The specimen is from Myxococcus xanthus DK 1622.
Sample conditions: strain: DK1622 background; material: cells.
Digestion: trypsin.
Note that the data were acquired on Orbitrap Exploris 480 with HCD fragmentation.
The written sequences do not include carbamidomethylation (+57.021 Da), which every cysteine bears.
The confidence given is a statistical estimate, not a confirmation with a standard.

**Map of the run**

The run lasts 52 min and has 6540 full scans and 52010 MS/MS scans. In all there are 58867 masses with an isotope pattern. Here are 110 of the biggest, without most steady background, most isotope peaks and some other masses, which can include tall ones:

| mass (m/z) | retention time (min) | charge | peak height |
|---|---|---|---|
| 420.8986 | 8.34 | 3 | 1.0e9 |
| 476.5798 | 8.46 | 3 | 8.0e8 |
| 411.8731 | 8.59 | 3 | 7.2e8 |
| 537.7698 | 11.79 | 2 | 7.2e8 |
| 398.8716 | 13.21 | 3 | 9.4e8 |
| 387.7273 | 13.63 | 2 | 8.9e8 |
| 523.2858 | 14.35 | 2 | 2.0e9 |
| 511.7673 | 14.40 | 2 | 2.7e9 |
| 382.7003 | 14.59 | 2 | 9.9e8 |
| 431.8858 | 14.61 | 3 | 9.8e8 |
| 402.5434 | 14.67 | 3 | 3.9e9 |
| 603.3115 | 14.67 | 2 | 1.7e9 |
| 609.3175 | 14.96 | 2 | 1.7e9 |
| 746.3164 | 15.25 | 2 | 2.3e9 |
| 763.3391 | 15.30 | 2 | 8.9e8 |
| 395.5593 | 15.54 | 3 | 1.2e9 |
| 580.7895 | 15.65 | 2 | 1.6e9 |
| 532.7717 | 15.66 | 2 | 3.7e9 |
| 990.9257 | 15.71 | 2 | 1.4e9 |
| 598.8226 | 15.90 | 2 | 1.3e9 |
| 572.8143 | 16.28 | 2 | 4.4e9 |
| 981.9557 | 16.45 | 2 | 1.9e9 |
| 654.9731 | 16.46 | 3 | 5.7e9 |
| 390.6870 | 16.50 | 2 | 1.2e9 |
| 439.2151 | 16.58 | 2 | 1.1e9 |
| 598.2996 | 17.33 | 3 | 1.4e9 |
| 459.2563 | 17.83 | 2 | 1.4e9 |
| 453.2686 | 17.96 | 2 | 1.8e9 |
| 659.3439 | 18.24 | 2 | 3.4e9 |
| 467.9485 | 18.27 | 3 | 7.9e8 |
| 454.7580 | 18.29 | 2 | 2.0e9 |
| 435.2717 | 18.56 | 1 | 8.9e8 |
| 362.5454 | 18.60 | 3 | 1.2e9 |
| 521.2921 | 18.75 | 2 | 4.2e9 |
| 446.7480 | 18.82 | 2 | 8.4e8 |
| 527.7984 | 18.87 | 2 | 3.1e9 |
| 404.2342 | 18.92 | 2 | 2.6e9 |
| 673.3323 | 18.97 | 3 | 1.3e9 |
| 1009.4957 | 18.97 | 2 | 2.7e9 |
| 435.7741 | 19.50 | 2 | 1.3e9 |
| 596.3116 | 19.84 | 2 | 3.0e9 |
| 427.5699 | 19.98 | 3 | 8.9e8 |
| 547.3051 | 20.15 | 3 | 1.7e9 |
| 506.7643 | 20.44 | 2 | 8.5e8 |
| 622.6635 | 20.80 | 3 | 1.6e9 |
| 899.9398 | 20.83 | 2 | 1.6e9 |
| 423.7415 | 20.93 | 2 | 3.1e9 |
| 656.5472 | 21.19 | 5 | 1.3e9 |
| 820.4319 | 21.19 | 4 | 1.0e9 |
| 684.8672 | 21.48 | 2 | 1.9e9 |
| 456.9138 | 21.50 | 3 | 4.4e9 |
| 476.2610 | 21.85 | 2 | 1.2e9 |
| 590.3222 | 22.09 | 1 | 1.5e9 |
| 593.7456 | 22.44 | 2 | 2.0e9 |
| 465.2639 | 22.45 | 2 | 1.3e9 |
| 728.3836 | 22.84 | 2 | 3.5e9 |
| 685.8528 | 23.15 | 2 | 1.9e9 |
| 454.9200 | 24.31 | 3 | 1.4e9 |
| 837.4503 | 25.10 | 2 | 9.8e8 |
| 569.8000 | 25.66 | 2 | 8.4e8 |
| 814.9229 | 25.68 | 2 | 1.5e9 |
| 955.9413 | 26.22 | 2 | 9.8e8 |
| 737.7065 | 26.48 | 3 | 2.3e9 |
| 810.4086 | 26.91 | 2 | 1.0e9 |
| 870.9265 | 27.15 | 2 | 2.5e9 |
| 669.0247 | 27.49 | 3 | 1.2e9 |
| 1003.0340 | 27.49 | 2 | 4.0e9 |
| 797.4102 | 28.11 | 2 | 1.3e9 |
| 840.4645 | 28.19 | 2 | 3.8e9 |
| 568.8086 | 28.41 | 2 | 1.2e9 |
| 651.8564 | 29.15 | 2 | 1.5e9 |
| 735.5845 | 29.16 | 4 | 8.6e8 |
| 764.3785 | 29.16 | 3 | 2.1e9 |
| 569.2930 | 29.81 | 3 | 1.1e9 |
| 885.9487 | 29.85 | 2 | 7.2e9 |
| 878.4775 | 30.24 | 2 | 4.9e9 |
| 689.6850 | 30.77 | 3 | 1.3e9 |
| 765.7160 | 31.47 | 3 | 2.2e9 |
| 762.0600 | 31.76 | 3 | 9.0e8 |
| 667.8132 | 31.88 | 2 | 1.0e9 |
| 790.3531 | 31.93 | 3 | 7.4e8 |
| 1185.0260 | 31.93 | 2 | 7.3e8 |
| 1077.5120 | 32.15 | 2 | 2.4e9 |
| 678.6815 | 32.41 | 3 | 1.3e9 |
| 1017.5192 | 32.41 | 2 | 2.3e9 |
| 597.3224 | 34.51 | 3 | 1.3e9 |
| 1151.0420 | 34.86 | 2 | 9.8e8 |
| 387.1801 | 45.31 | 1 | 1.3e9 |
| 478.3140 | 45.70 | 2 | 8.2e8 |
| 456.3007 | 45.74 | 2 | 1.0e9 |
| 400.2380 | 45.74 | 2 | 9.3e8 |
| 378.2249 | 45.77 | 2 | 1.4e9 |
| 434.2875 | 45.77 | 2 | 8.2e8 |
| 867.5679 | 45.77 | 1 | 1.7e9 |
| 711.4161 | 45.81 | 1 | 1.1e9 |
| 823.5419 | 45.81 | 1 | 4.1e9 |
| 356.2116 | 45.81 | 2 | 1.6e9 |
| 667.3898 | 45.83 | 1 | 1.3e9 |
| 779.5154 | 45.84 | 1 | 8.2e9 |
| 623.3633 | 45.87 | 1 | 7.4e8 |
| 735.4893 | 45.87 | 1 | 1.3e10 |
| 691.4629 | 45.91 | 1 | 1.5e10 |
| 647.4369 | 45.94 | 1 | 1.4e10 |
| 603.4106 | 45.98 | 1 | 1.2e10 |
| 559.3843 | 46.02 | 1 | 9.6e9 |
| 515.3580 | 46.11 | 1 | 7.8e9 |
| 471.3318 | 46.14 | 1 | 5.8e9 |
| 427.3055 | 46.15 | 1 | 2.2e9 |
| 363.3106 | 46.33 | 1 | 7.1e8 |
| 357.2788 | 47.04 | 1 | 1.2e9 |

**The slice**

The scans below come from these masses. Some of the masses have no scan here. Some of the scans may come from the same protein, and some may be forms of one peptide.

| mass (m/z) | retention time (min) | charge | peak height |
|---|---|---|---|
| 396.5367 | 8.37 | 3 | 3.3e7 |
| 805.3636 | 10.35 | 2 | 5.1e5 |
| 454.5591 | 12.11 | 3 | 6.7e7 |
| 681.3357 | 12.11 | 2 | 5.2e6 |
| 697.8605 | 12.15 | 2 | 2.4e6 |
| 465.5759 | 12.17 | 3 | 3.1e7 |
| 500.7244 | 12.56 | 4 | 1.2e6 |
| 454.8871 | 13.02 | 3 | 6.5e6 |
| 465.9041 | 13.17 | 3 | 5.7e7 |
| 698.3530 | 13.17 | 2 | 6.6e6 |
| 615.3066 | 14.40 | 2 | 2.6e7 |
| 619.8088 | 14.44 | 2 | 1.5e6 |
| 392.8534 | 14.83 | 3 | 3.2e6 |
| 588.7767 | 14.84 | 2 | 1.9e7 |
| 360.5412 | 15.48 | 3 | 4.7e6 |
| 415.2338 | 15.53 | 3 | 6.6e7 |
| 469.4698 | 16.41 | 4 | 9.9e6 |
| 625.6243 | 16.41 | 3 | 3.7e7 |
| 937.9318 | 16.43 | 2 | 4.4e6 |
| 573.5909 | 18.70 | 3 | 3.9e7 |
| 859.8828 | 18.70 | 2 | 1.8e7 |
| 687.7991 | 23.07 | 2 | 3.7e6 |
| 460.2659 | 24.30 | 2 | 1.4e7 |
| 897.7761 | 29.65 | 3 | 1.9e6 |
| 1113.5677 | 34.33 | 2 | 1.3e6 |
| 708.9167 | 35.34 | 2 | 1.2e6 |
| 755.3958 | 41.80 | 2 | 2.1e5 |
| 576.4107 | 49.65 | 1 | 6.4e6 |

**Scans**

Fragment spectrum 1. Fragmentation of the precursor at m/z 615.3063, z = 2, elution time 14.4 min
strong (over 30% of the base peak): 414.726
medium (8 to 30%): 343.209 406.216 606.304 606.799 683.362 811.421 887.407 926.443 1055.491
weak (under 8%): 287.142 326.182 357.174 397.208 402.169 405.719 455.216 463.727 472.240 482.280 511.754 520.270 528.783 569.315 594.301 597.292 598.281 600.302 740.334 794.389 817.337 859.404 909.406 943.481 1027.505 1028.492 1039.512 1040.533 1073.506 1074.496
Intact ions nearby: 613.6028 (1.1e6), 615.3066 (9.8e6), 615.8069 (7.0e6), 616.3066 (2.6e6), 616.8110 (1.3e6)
Possible identities:
1) [Acetyl]-MIDQNSRPAR (99%)
From: FHA domain protein (MXAN_3104, Q1D7R6)
Labelled peaks: b(2) = 287.14, y(3)-17 = 326.18, y(3) = 343.21, IDQ internal = 357.17, b(3) = 402.17, y(7)-18^2+ = 405.72, y(7)-17^2+ = 406.22, y(7)^2+ = 414.73, y(8)-17^2+ = 463.73, y(8)^2+ = 472.24, y(4)-17 = 482.28, y(9)-17^2+ = 520.27, y(9)^2+ = 528.78, y(5)-17 = 569.32, p-18^2+ = 606.30, p-17^2+ = 606.80, y(6)-17 = 683.36, y(7)-17 = 811.42, b(7) = 887.41, y(8)-17 = 926.44, y(8) = 943.48, a(9) = 1027.51, b(9) = 1055.49

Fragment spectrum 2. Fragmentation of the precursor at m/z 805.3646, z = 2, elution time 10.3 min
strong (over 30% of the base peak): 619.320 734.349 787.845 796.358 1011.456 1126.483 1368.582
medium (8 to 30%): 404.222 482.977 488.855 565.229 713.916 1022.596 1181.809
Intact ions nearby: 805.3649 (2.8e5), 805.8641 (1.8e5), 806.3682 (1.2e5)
Possible identities:
1) QLNQDNYDSQQTR (99%)
From: DNA topoisomerase 1 (topA, Q1D812)
Labelled peaks: y(5) = 619.32, y(6) = 734.35, p-18^2+ = 796.36, y(8) = 1011.46, y(9) = 1126.48, y(11) = 1368.58

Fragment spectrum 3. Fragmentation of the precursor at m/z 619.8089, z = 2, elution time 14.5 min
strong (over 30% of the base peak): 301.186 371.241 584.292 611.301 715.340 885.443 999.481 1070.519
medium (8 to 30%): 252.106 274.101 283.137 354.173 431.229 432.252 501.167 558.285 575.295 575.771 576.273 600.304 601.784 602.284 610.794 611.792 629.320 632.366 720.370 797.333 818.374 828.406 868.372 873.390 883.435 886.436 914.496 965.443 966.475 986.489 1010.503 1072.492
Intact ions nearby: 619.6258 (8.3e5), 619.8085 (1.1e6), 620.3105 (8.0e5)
Possible identities:
1) APANGLDNDPVR (99%)
From: FHA domain protein (MXAN_3104, Q1D7R6)
Labelled peaks: PAN internal = 283.14, b(4) = 354.17, y(3) = 371.24, y(11)-18^2+ = 575.30, y(11)-17^2+ = 575.77, y(11)-17^2+ M+1 = 576.27, y(11)^2+ = 584.29, y(5) = 600.30, p-18^2+ = 610.79, p-17^2+ = 611.30, y(6) = 715.34, y(7) = 828.41, b(9) = 868.37, y(8) = 885.44, b(10) = 965.44, y(9) = 999.48, y(10) = 1070.52

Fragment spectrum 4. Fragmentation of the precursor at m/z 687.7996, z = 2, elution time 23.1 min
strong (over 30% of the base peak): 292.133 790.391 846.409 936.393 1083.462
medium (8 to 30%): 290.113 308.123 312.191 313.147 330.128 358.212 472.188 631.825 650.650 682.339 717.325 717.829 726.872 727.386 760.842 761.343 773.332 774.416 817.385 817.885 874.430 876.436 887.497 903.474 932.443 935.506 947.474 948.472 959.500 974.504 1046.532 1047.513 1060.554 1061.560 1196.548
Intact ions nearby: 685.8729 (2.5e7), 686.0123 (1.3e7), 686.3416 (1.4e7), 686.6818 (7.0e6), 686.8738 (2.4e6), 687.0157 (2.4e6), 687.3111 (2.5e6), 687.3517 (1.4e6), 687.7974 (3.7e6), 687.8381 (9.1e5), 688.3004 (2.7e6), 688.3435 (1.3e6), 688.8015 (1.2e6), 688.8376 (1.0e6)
Possible identities:
1) KVEDGDEYFIC (80%)
From: FHA domain protein (MXAN_3104, Q1D7R6), if the peptide is right
Labelled peaks: y(2) = 292.13, b(7) = 773.33, b(8) = 936.39, b(9) = 1083.46, b(10) = 1196.55

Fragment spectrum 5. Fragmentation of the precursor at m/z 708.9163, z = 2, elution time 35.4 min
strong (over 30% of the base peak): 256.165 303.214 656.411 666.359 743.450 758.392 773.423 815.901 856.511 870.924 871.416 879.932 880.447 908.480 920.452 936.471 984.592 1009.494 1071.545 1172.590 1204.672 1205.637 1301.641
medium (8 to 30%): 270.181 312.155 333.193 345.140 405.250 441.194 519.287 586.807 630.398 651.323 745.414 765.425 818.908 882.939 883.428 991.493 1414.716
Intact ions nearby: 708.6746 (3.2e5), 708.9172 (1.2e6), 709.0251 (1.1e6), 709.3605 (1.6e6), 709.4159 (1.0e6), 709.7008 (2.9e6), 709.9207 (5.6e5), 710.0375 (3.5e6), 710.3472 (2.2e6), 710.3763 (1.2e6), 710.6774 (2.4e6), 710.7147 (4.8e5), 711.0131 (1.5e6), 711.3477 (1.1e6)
Possible identities:
1) LVGYQISPLLWK (90%)
From: DNA topoisomerase 1 (topA, Q1D812)
Labelled peaks: b(3) = 270.18, y(2) = 333.19, y(5) = 656.41, y(6) = 743.45, y(8) = 984.59, y(10) = 1204.67
Apparently also in the isolation window: GVVLQDTLETYYDLVDKR (3+, m/z 709.70): b(3) = 256.17, y(2) = 303.21, y(5) = 630.40, y(7) = 908.48, y(8) = 1071.55, y(9) = 1172.59, y(10) = 1301.64, y(11) = 1414.72

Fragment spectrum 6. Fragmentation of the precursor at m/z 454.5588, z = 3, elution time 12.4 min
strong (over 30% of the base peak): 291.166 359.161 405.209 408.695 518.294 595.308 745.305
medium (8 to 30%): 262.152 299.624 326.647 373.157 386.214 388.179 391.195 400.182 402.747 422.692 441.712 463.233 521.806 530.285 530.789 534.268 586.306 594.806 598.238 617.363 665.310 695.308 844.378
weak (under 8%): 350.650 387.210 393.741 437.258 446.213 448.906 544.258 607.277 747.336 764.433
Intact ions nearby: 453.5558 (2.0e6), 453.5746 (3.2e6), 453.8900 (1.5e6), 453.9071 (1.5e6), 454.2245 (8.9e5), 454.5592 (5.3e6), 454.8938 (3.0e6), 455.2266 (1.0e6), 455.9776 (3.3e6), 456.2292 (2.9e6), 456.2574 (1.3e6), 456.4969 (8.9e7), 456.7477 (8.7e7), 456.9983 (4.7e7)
Possible identities:
1) GKHCDFVINSGK (90%)
From: FHA domain protein (MXAN_3104, Q1D7R6)
Labelled peaks: y(3) = 291.17, b(5)^2+ = 299.62, b(6)^2+ = 373.16, y(4)-17 = 388.18, y(4) = 405.21, b(7)^2+ = 422.69, y(5) = 518.29, b(5) = 598.24, y(6) = 617.36, b(6) = 745.31, y(7) = 764.43, b(7) = 844.38

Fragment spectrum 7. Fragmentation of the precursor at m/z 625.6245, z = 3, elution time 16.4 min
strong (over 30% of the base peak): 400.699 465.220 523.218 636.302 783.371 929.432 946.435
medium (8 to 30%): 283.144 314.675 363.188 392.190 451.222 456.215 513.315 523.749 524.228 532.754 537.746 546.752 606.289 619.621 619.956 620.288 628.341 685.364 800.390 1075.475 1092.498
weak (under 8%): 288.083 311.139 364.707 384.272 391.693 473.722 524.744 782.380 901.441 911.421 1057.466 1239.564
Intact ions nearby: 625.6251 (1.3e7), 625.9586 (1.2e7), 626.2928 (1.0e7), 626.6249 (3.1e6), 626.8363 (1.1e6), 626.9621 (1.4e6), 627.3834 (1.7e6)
Possible identities:
1) RKVEDGDEYFICSEK (99%)
From: FHA domain protein (MXAN_3104, Q1D7R6)
Labelled peaks: YF-28 internal = 283.14, DGD internal = 288.08, YF internal = 311.14, b(5)^2+ = 314.68, y(3) = 363.19, b(3) = 384.27, b(7)-18^2+ = 391.69, y(6)^2+ = 392.19, b(7)^2+ = 400.70, b(8)-18^2+ = 456.22, b(8)^2+ = 465.22, y(7)^2+ = 473.72, b(4) = 513.32, y(4) = 523.22, b(9)-18^2+ = 537.75, b(9)^2+ = 546.75, p-18^3+ = 619.62, p-17^3+ = 619.96, b(10)^2+ = 620.29, b(5) = 628.34, y(5) = 636.30, b(6) = 685.36, b(7)-18 = 782.38, y(6) = 783.37, b(7) = 800.39, a(8) = 901.44, b(8)-18 = 911.42, b(8) = 929.43, y(7) = 946.44, y(8)-18 = 1057.47, y(8) = 1075.48, b(9) = 1092.50, b(10) = 1239.56

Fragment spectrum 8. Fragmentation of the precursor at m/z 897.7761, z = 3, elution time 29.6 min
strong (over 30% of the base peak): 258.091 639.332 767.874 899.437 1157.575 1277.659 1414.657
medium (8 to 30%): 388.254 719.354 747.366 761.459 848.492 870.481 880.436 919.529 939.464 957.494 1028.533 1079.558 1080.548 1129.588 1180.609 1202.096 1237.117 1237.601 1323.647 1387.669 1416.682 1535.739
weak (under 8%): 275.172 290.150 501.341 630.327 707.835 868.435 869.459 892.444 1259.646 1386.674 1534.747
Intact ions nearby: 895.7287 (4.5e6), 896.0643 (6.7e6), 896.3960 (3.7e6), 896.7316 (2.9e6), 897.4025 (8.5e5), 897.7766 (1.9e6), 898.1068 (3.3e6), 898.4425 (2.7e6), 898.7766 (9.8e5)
Possible identities:
1) FAAWDRPLAEPCPTCASPYLLQK (99%)
From: DNA topoisomerase 1 (topA, Q1D812)
Labelled peaks: PC internal = 258.09, y(2) = 275.17, b(3) = 290.15, y(3) = 388.25, y(4) = 501.34, y(11)-18^2+ = 630.33, y(11)^2+ = 639.33, b(12)^2+ = 707.84, y(12)^2+ = 719.35, b(6) = 747.37, y(6) = 761.46, y(13)^2+ = 767.87, y(7) = 848.49, y(8) = 919.53, b(8) = 957.49, b(9) = 1028.53, y(9) = 1079.56, a(10) = 1129.59, b(10) = 1157.58, y(10) = 1180.61, y(21)^2+ = 1237.12, b(11)-17 = 1237.60, y(11)-18 = 1259.65, y(11) = 1277.66, a(12) = 1386.67, a(12) M+1 = 1387.67, b(12) = 1414.66, y(13) = 1534.75, y(13) M+1 = 1535.74

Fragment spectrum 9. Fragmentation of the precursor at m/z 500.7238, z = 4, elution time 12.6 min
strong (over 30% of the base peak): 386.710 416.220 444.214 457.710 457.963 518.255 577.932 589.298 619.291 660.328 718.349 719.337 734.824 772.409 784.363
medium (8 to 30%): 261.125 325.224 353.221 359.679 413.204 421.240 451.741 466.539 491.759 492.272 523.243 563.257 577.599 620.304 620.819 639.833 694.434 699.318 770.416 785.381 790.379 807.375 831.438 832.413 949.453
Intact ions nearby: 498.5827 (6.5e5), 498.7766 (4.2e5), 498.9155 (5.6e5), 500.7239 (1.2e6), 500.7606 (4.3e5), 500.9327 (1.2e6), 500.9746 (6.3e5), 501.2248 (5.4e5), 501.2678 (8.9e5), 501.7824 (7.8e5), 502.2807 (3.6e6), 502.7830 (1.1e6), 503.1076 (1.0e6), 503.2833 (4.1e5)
Possible identities:
1) DGPYVACPNKECDYRR (90%)
From: DNA topoisomerase 1 (topA, Q1D812)
Labelled peaks: y(9)^3+ = 413.20, y(14)^4+ = 457.71, y(14)^4+ M+1 = 457.96, y(10)^3+ = 466.54, y(12)^3+ = 523.24, y(13)^3+ = 577.60, y(13)^3+ M+1 = 577.93, y(9)^2+ = 619.29, y(10)^2+ = 699.32, y(11)^2+ = 734.82, y(12)^2+ = 784.36

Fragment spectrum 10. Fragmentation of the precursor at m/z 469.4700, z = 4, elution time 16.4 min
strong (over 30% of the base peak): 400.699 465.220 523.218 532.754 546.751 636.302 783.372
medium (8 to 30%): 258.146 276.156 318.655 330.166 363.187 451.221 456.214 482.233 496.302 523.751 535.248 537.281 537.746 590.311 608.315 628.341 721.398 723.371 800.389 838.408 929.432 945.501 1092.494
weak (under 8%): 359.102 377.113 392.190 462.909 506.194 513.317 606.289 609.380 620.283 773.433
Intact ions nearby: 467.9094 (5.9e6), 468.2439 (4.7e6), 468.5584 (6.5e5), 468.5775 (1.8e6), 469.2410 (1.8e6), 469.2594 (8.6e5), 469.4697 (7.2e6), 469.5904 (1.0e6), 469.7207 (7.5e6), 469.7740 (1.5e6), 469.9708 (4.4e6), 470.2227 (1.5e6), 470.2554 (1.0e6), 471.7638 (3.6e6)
The same neutral mass as scan 7, in a different charge state and at about the same time. Recurring here: scan 7's b(9), b(9)^2+, b(10)^2+, y(3), y(4), y(5), y(6) and y(6)^2+.
Possible identities:
1) RKVEDGDEYFICSEK (99%)
From: FHA domain protein (MXAN_3104, Q1D7R6)
Labelled peaks: y(2)-18 = 258.15, y(2) = 276.16, y(5)^2+ = 318.66, CSE-18 internal = 359.10, y(3) = 363.19, CSE internal = 377.11, y(6)^2+ = 392.19, b(7)^2+ = 400.70, b(8)-18^2+ = 456.21, b(8)^2+ = 465.22, y(4)-17 = 506.19, b(4) = 513.32, y(4) = 523.22, b(9)-18^2+ = 537.75, b(9)^2+ = 546.75, b(10)^2+ = 620.28, b(5) = 628.34, y(5) = 636.30, y(6) = 783.37, b(7) = 800.39, b(8) = 929.43, b(9) = 1092.49

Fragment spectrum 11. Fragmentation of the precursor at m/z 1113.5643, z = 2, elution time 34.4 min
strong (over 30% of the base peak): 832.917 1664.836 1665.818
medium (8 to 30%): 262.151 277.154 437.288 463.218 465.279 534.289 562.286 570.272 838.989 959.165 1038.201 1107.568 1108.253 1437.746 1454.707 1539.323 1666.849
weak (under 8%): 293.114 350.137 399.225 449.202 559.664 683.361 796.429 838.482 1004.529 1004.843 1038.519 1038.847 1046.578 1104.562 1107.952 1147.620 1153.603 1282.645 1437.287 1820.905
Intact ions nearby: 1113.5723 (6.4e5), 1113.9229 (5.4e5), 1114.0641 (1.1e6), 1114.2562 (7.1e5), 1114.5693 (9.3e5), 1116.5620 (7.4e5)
Possible identities:
1) LYEGVPLGDEGQTALITYMR (99%)
From: DNA topoisomerase 1 (topA, Q1D812)
Labelled peaks: b(2) = 277.15, YE internal = 293.11, YEG internal = 350.14, YEGV internal = 449.20, b(4) = 463.22, a(5) = 534.29, b(5) = 562.29, y(4) = 570.27, y(5) = 683.36, y(6) = 796.43, y(15)^2+ = 832.92, p-18^2+ = 1104.56, y(10) = 1153.60, y(11) = 1282.65, y(13) = 1454.71, y(15) = 1664.84, y(17) = 1820.91

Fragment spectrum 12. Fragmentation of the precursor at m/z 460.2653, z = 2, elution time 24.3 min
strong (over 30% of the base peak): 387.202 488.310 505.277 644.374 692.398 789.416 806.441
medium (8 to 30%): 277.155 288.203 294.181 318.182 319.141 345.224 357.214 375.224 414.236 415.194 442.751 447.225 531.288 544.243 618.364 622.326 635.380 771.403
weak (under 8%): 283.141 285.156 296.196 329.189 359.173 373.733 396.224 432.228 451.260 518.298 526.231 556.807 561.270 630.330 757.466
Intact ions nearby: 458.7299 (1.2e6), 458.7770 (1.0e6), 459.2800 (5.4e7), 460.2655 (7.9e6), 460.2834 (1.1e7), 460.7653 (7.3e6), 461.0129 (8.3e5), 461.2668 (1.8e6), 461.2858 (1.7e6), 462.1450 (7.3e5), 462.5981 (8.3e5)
Possible identities:
1) LNGFLEVK (99%)
From: FHA domain protein (MXAN_3104, Q1D7R6)
Labelled peaks: b(3) = 285.16, GFL internal = 318.18, NGF internal = 319.14, y(3)-18 = 357.21, y(3) = 375.22, b(4)-17 = 415.19, b(4) = 432.23, GFLE internal = 447.23, p-18^2+ = 451.26, y(4) = 488.31, y(5) = 635.38, y(6) = 692.40, y(7)-17 = 789.42, y(7) = 806.44

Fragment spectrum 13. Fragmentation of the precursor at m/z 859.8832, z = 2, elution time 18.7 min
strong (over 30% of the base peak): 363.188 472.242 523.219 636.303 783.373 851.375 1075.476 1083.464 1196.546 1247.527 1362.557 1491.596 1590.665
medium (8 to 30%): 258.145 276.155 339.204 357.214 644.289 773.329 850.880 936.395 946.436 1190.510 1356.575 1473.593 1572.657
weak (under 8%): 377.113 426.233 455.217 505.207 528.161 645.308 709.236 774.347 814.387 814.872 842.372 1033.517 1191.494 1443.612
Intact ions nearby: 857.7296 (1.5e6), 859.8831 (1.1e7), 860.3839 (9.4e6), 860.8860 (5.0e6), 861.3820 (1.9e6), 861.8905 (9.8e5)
Compared with scan 10, the neutral mass is about 156.10 Da lighter. The peaks in common include scan 10's y(2), y(3), y(4), y(5) and y(6). Shifted by that mass: that scan's b(4) to 357.21 (b(3) here), b(5) to 472.24 (b(4) here), b(7) to 644.29 (b(6) here), b(8) to 773.33 (b(7) here), b(9) to 936.40 (b(8) here).
Possible identities:
1) KVEDGDEYFICSEK (99%)
From: FHA domain protein (MXAN_3104, Q1D7R6)
Labelled peaks: y(2)-18 = 258.15, y(2) = 276.16, b(3)-18 = 339.20, b(3) = 357.21, y(3) = 363.19, CSE internal = 377.11, b(4)-17 = 455.22, b(4) = 472.24, y(4)-18 = 505.21, y(4) = 523.22, y(5) = 636.30, b(6) = 644.29, b(7) = 773.33, y(6) = 783.37, p-18^2+ = 850.88, p-17^2+ = 851.38, b(8) = 936.40, y(7) = 946.44, y(8) = 1075.48, b(9) = 1083.46, y(9) = 1190.51, b(10) = 1196.55, y(10) = 1247.53, b(11) = 1356.58, y(11) = 1362.56, b(12) = 1443.61, y(12)-18 = 1473.59, y(12) = 1491.60, b(13) = 1572.66, y(13) = 1590.67

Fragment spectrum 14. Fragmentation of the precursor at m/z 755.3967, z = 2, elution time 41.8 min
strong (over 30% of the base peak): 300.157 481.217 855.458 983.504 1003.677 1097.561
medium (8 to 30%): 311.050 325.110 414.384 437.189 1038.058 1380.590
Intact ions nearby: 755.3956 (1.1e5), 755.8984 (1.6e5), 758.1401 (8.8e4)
Possible identities:
1) DALINQALFMFAR (90%)
From: FHA domain protein (MXAN_3104, Q1D7R6)
Labelled peaks: b(3) = 300.16, y(7) = 855.46, y(8) = 983.50, y(9) = 1097.56

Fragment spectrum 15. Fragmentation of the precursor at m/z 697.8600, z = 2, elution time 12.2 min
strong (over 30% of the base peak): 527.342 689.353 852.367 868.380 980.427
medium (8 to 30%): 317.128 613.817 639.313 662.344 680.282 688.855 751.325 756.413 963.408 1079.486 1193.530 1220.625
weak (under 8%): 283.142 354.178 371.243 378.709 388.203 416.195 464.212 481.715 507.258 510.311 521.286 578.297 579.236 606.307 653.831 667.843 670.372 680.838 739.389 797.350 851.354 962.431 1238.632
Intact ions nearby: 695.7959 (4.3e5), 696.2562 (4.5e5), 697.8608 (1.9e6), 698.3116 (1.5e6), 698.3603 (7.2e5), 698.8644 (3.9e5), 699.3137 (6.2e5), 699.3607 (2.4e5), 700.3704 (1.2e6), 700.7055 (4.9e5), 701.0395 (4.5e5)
Against scan 3, the neutral mass is about 156.10 Da heavier. Recurring here: that scan's b(4) and b(9). Shifted by that mass, divided by the ion's charge: scan 3's y(3) to 527.34 (y(4) here), y(5) to 756.41 (y(6) here), y(11)^2+ to 662.34 (y(12)^2+ here).
Possible identities:
1) APANGLDNDPVRR (99%)
From: FHA domain protein (MXAN_3104, Q1D7R6)
Labelled peaks: PAN internal = 283.14, b(4) = 354.18, y(6)^2+ = 378.71, b(6)-17 = 507.26, y(4)-17 = 510.31, y(4) = 527.34, y(10)^2+ = 578.30, y(11)^2+ = 613.82, b(7) = 639.31, y(12)-17^2+ = 653.83, y(12)^2+ = 662.34, p-18^2+ = 688.86, p-17^2+ = 689.35, y(6)-17 = 739.39, y(6) = 756.41, b(9)-17 = 851.35, b(9) = 868.38

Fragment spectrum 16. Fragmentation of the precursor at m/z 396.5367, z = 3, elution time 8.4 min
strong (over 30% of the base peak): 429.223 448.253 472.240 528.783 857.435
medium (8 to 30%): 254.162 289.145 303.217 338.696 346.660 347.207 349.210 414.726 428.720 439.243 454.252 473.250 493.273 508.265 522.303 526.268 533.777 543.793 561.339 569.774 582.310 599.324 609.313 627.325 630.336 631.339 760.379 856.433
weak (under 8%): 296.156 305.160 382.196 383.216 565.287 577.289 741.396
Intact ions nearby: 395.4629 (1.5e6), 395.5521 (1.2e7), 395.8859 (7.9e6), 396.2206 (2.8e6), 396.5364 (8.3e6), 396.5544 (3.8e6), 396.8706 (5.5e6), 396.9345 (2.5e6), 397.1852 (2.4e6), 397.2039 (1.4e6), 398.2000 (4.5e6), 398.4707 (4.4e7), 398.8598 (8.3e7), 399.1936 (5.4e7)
Compared with scan 1, the neutral mass is about 42.01 Da lighter. Recurring here: scan 1's y(7)^2+, y(8)^2+ and y(9)^2+.
Possible identities:
1) MIDQNSRPAR (90%)
From: FHA domain protein (MXAN_3104, Q1D7R6)
Labelled peaks: y(7)^2+ = 414.73, y(8)^2+ = 472.24, y(9)^2+ = 528.78

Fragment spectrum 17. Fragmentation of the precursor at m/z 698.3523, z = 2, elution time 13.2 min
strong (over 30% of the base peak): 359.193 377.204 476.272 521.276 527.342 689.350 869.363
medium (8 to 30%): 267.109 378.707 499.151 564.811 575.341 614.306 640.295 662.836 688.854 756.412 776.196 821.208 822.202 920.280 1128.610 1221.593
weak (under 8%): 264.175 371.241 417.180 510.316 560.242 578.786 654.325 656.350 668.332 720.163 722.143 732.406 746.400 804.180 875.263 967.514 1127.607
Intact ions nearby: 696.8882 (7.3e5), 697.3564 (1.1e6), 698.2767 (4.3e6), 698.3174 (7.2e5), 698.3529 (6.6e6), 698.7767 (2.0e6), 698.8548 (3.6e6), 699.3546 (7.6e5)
Compared with scan 15, this peptide measures about 0.98 Da heavier. Recurring here: scan 15's y(4), y(6) and y(6)^2+. Moved by the same mass, divided by the ion's charge: that scan's b(7) to 640.30, b(9) to 869.36, y(10)^2+ to 578.79, y(11)^2+ to 614.31, y(12)^2+ to 662.84.
Possible identities:
1) APAN[Deamidated]GLDNDPVRR (99%)
From: FHA domain protein (MXAN_3104, Q1D7R6)
Labelled peaks: y(6)^2+ = 378.71, y(4)-17 = 510.32, y(9)^2+ = 521.28, y(4) = 527.34, y(10)^2+ = 578.79, y(11)^2+ = 614.31, b(7) = 640.30, y(12)-17^2+ = 654.33, y(12)^2+ = 662.84, p-18^2+ = 689.35, y(6) = 756.41, b(9) = 869.36, b(12) = 1221.59

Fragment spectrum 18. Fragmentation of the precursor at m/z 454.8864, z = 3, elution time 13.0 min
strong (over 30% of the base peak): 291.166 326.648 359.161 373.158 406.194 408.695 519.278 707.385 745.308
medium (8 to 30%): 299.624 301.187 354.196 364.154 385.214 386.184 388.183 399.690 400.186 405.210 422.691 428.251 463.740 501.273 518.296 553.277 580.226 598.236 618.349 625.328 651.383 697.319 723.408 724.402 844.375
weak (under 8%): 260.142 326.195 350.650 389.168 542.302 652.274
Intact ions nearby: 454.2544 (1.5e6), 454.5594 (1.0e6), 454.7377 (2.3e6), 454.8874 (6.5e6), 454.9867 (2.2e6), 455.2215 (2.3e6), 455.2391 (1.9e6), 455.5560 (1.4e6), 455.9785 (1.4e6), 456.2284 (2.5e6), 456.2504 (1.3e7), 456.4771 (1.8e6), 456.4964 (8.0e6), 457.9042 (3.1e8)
Against scan 6, the neutral mass is about 0.98 Da heavier. Shared peaks include that scan's b(5), b(5)^2+, b(6), b(6)^2+, b(7), b(7)^2+ and y(3). Moved by the same mass: that scan's y(4) to 406.19, y(5) to 519.28, y(6) to 618.35.
Possible identities:
1) GKHCDFVIN[Deamidated]SGK (90%)
From: FHA domain protein (MXAN_3104, Q1D7R6)
Labelled peaks: y(5)^2+ = 260.14, y(3) = 291.17, b(5)^2+ = 299.62, b(6)-18^2+ = 364.15, b(6)^2+ = 373.16, y(4)-18 = 388.18, y(4)-17 = 389.17, y(4) = 406.19, b(7)^2+ = 422.69, y(5)-18 = 501.27, y(5) = 519.28, b(5)-18 = 580.23, b(5) = 598.24, y(6) = 618.35, b(6) = 745.31, b(7) = 844.38

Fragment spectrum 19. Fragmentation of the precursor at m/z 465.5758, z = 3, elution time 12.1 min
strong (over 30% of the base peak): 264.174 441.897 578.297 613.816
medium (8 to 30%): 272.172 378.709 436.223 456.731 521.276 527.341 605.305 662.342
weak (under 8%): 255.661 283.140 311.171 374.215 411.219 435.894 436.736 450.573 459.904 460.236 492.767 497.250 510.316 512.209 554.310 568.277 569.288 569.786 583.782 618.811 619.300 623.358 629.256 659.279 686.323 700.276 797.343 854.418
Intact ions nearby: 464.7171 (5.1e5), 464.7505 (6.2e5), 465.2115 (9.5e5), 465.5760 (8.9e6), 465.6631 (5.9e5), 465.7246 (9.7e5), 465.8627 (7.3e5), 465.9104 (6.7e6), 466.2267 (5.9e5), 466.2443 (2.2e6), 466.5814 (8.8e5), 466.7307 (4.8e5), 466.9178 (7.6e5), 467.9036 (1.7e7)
The same neutral mass as scan 15, in a different charge state and at about the same time. Shared peaks include scan 15's y(4), y(6)^2+, y(10)^2+, y(11)^2+ and y(12)^2+.
Possible identities:
1) APANGLDNDPVRR (99%)
From: FHA domain protein (MXAN_3104, Q1D7R6)
Labelled peaks: y(4)-17^2+ = 255.66, y(4)^2+ = 264.17, PAN internal = 283.14, y(6)^2+ = 378.71, y(7)^2+ = 436.22, y(12)^3+ = 441.90, p-17^3+ = 459.90, p-17^3+ M+1 = 460.24, y(8)^2+ = 492.77, y(4)-17 = 510.32, y(9)^2+ = 521.28, y(4) = 527.34, PANGLD internal = 568.28, y(10)-18^2+ = 569.29, y(10)-17^2+ = 569.79, y(10)^2+ = 578.30, y(11)-17^2+ = 605.31, y(11)^2+ = 613.82, y(12)^2+ = 662.34, y(7)-17 = 854.42

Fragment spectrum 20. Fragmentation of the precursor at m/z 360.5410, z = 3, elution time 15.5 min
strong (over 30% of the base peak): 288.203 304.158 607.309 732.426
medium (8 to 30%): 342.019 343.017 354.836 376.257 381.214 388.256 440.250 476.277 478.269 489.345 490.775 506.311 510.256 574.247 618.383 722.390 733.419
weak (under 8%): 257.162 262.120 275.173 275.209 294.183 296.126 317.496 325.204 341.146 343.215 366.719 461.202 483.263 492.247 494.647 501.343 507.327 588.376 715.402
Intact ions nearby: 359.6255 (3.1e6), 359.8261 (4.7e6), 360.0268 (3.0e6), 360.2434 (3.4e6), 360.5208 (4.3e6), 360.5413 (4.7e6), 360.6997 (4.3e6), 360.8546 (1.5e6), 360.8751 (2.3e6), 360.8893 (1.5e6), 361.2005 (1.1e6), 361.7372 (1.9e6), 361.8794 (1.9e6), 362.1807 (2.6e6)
Possible identities:
1) VTFNEITKK (99%)
From: DNA topoisomerase 1 (topA, Q1D812)
Labelled peaks: y(2) = 275.21, y(6)^2+ = 366.72, y(3) = 376.26, y(7)^2+ = 440.25, y(4) = 489.35, y(8)^2+ = 490.78, b(5)-17 = 574.25, y(5) = 618.38, y(6)-17 = 715.40, y(6) = 732.43

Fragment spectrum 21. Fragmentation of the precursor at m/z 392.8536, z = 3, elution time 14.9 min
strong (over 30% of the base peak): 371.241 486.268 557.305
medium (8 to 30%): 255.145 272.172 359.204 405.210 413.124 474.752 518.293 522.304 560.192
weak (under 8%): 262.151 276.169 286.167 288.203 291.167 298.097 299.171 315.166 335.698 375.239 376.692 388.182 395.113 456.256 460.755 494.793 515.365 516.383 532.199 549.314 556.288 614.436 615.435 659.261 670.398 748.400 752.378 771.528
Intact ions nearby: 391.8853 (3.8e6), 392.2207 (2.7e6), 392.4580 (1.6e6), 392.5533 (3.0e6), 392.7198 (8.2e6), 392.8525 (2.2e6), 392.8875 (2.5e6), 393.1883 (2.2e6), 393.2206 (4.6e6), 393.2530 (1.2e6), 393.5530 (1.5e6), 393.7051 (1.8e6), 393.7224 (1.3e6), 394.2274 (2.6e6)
Compared with scan 6, this peptide measures about 185.12 Da lighter. Shared peaks include scan 6's y(3), y(4) and y(5). Moved by the same mass: that scan's b(5) to 413.12 (b(3) here), b(6) to 560.19 (b(4) here), b(7) to 659.26 (b(5) here).
Possible identities:
1) HCDFVINSGK (99%)
From: FHA domain protein (MXAN_3104, Q1D7R6)
Labelled peaks: y(3) = 291.17, b(2) = 298.10, y(4)-17 = 388.18, b(3)-18 = 395.11, y(4) = 405.21, b(3) = 413.12, y(5) = 518.29, a(4) = 532.20, b(4) = 560.19, b(5) = 659.26
Apparently also in the isolation window: GGIADVPR (2+, m/z 392.72): y(2) = 272.17, b(4) = 299.17, y(3) = 371.24, y(4) = 486.27, y(5) = 557.31

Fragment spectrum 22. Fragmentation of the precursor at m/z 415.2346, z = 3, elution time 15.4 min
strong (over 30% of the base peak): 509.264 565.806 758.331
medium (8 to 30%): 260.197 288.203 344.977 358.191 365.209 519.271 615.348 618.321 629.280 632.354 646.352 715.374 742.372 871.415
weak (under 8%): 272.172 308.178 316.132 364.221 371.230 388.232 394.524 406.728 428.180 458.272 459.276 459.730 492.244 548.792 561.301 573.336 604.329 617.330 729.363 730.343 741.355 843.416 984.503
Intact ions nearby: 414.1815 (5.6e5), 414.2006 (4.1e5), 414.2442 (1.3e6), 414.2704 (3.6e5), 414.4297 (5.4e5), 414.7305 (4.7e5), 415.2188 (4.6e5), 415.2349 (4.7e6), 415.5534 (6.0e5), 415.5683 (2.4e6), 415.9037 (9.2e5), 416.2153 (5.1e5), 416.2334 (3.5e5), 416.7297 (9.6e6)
Possible identities:
1) LIVEREDEIK (90%)
From: DNA topoisomerase 1 (topA, Q1D812)
Labelled peaks: y(2) = 260.20, y(3)-18 = 371.23, y(7)^2+ = 459.73, y(8)^2+ = 509.26, y(9)^2+ = 565.81, b(8) = 984.50

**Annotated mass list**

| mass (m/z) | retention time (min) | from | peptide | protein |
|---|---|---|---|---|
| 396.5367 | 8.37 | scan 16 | MIDQNSRPAR | FHA domain protein (Q1D7R6) |
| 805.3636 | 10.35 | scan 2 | QLNQDNYDSQQTR | topA |
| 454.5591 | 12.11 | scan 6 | GKHCDFVINSGK | FHA domain protein (Q1D7R6) |
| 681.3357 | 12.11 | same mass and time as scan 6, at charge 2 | GKHCDFVINSGK | FHA domain protein (Q1D7R6) |
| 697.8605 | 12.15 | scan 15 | APANGLDNDPVRR | FHA domain protein (Q1D7R6) |
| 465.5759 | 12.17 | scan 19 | APANGLDNDPVRR | FHA domain protein (Q1D7R6) |
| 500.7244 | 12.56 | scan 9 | DGPYVACPNKECDYRR | topA |
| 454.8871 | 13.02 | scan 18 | GKHCDFVIN[Deamidated]SGK | FHA domain protein (Q1D7R6) |
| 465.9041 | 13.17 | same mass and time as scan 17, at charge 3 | APAN[Deamidated]GLDNDPVRR | FHA domain protein (Q1D7R6) |
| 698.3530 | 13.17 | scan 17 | APAN[Deamidated]GLDNDPVRR | FHA domain protein (Q1D7R6) |
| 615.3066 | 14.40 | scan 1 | [Acetyl]-MIDQNSRPAR | FHA domain protein (Q1D7R6) |
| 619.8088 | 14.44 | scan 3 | APANGLDNDPVR | FHA domain protein (Q1D7R6) |
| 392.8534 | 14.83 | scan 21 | HCDFVINSGK | FHA domain protein (Q1D7R6) |
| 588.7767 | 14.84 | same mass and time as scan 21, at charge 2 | HCDFVINSGK | FHA domain protein (Q1D7R6) |
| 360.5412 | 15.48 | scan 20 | VTFNEITKK | topA |
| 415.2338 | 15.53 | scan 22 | LIVEREDEIK | topA |
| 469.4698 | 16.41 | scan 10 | RKVEDGDEYFICSEK | FHA domain protein (Q1D7R6) |
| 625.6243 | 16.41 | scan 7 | RKVEDGDEYFICSEK | FHA domain protein (Q1D7R6) |
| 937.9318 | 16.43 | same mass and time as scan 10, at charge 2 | RKVEDGDEYFICSEK | FHA domain protein (Q1D7R6) |
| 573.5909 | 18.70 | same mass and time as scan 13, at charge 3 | KVEDGDEYFICSEK | FHA domain protein (Q1D7R6) |
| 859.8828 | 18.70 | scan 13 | KVEDGDEYFICSEK | FHA domain protein (Q1D7R6) |
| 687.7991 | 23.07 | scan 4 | KVEDGDEYFIC (uncertain) | FHA domain protein (Q1D7R6), if the peptide is right |
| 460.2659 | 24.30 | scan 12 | LNGFLEVK | FHA domain protein (Q1D7R6) |
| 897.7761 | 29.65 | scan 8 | FAAWDRPLAEPCPTCASPYLLQK | topA |
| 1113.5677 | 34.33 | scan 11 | LYEGVPLGDEGQTALITYMR | topA |
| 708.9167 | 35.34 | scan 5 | LVGYQISPLLWK | topA |
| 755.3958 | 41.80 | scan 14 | DALINQALFMFAR | FHA domain protein (Q1D7R6) |
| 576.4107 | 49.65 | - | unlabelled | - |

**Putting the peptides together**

- Scans 1, 3, 6, 7, 10, 12, 13, 14, 15, 16, 17, 18, 19 and 21: 9 peptides of FHA domain protein (MXAN_3104, Q1D7R6). These scans cover residues 1-10, 34-54, 113-125, 221-232 and 268-282 of its 288 residues. Scan 4 may belong here too.
- Scans 2, 5, 8, 9, 11, 20 and 22: 7 peptides of DNA topoisomerase 1 (topA, Q1D812). These scans cover residues 567-575, 586-598, 604-615, 633-642, 742-761, 1181-1203 and 1208-1223 of its 1242 residues.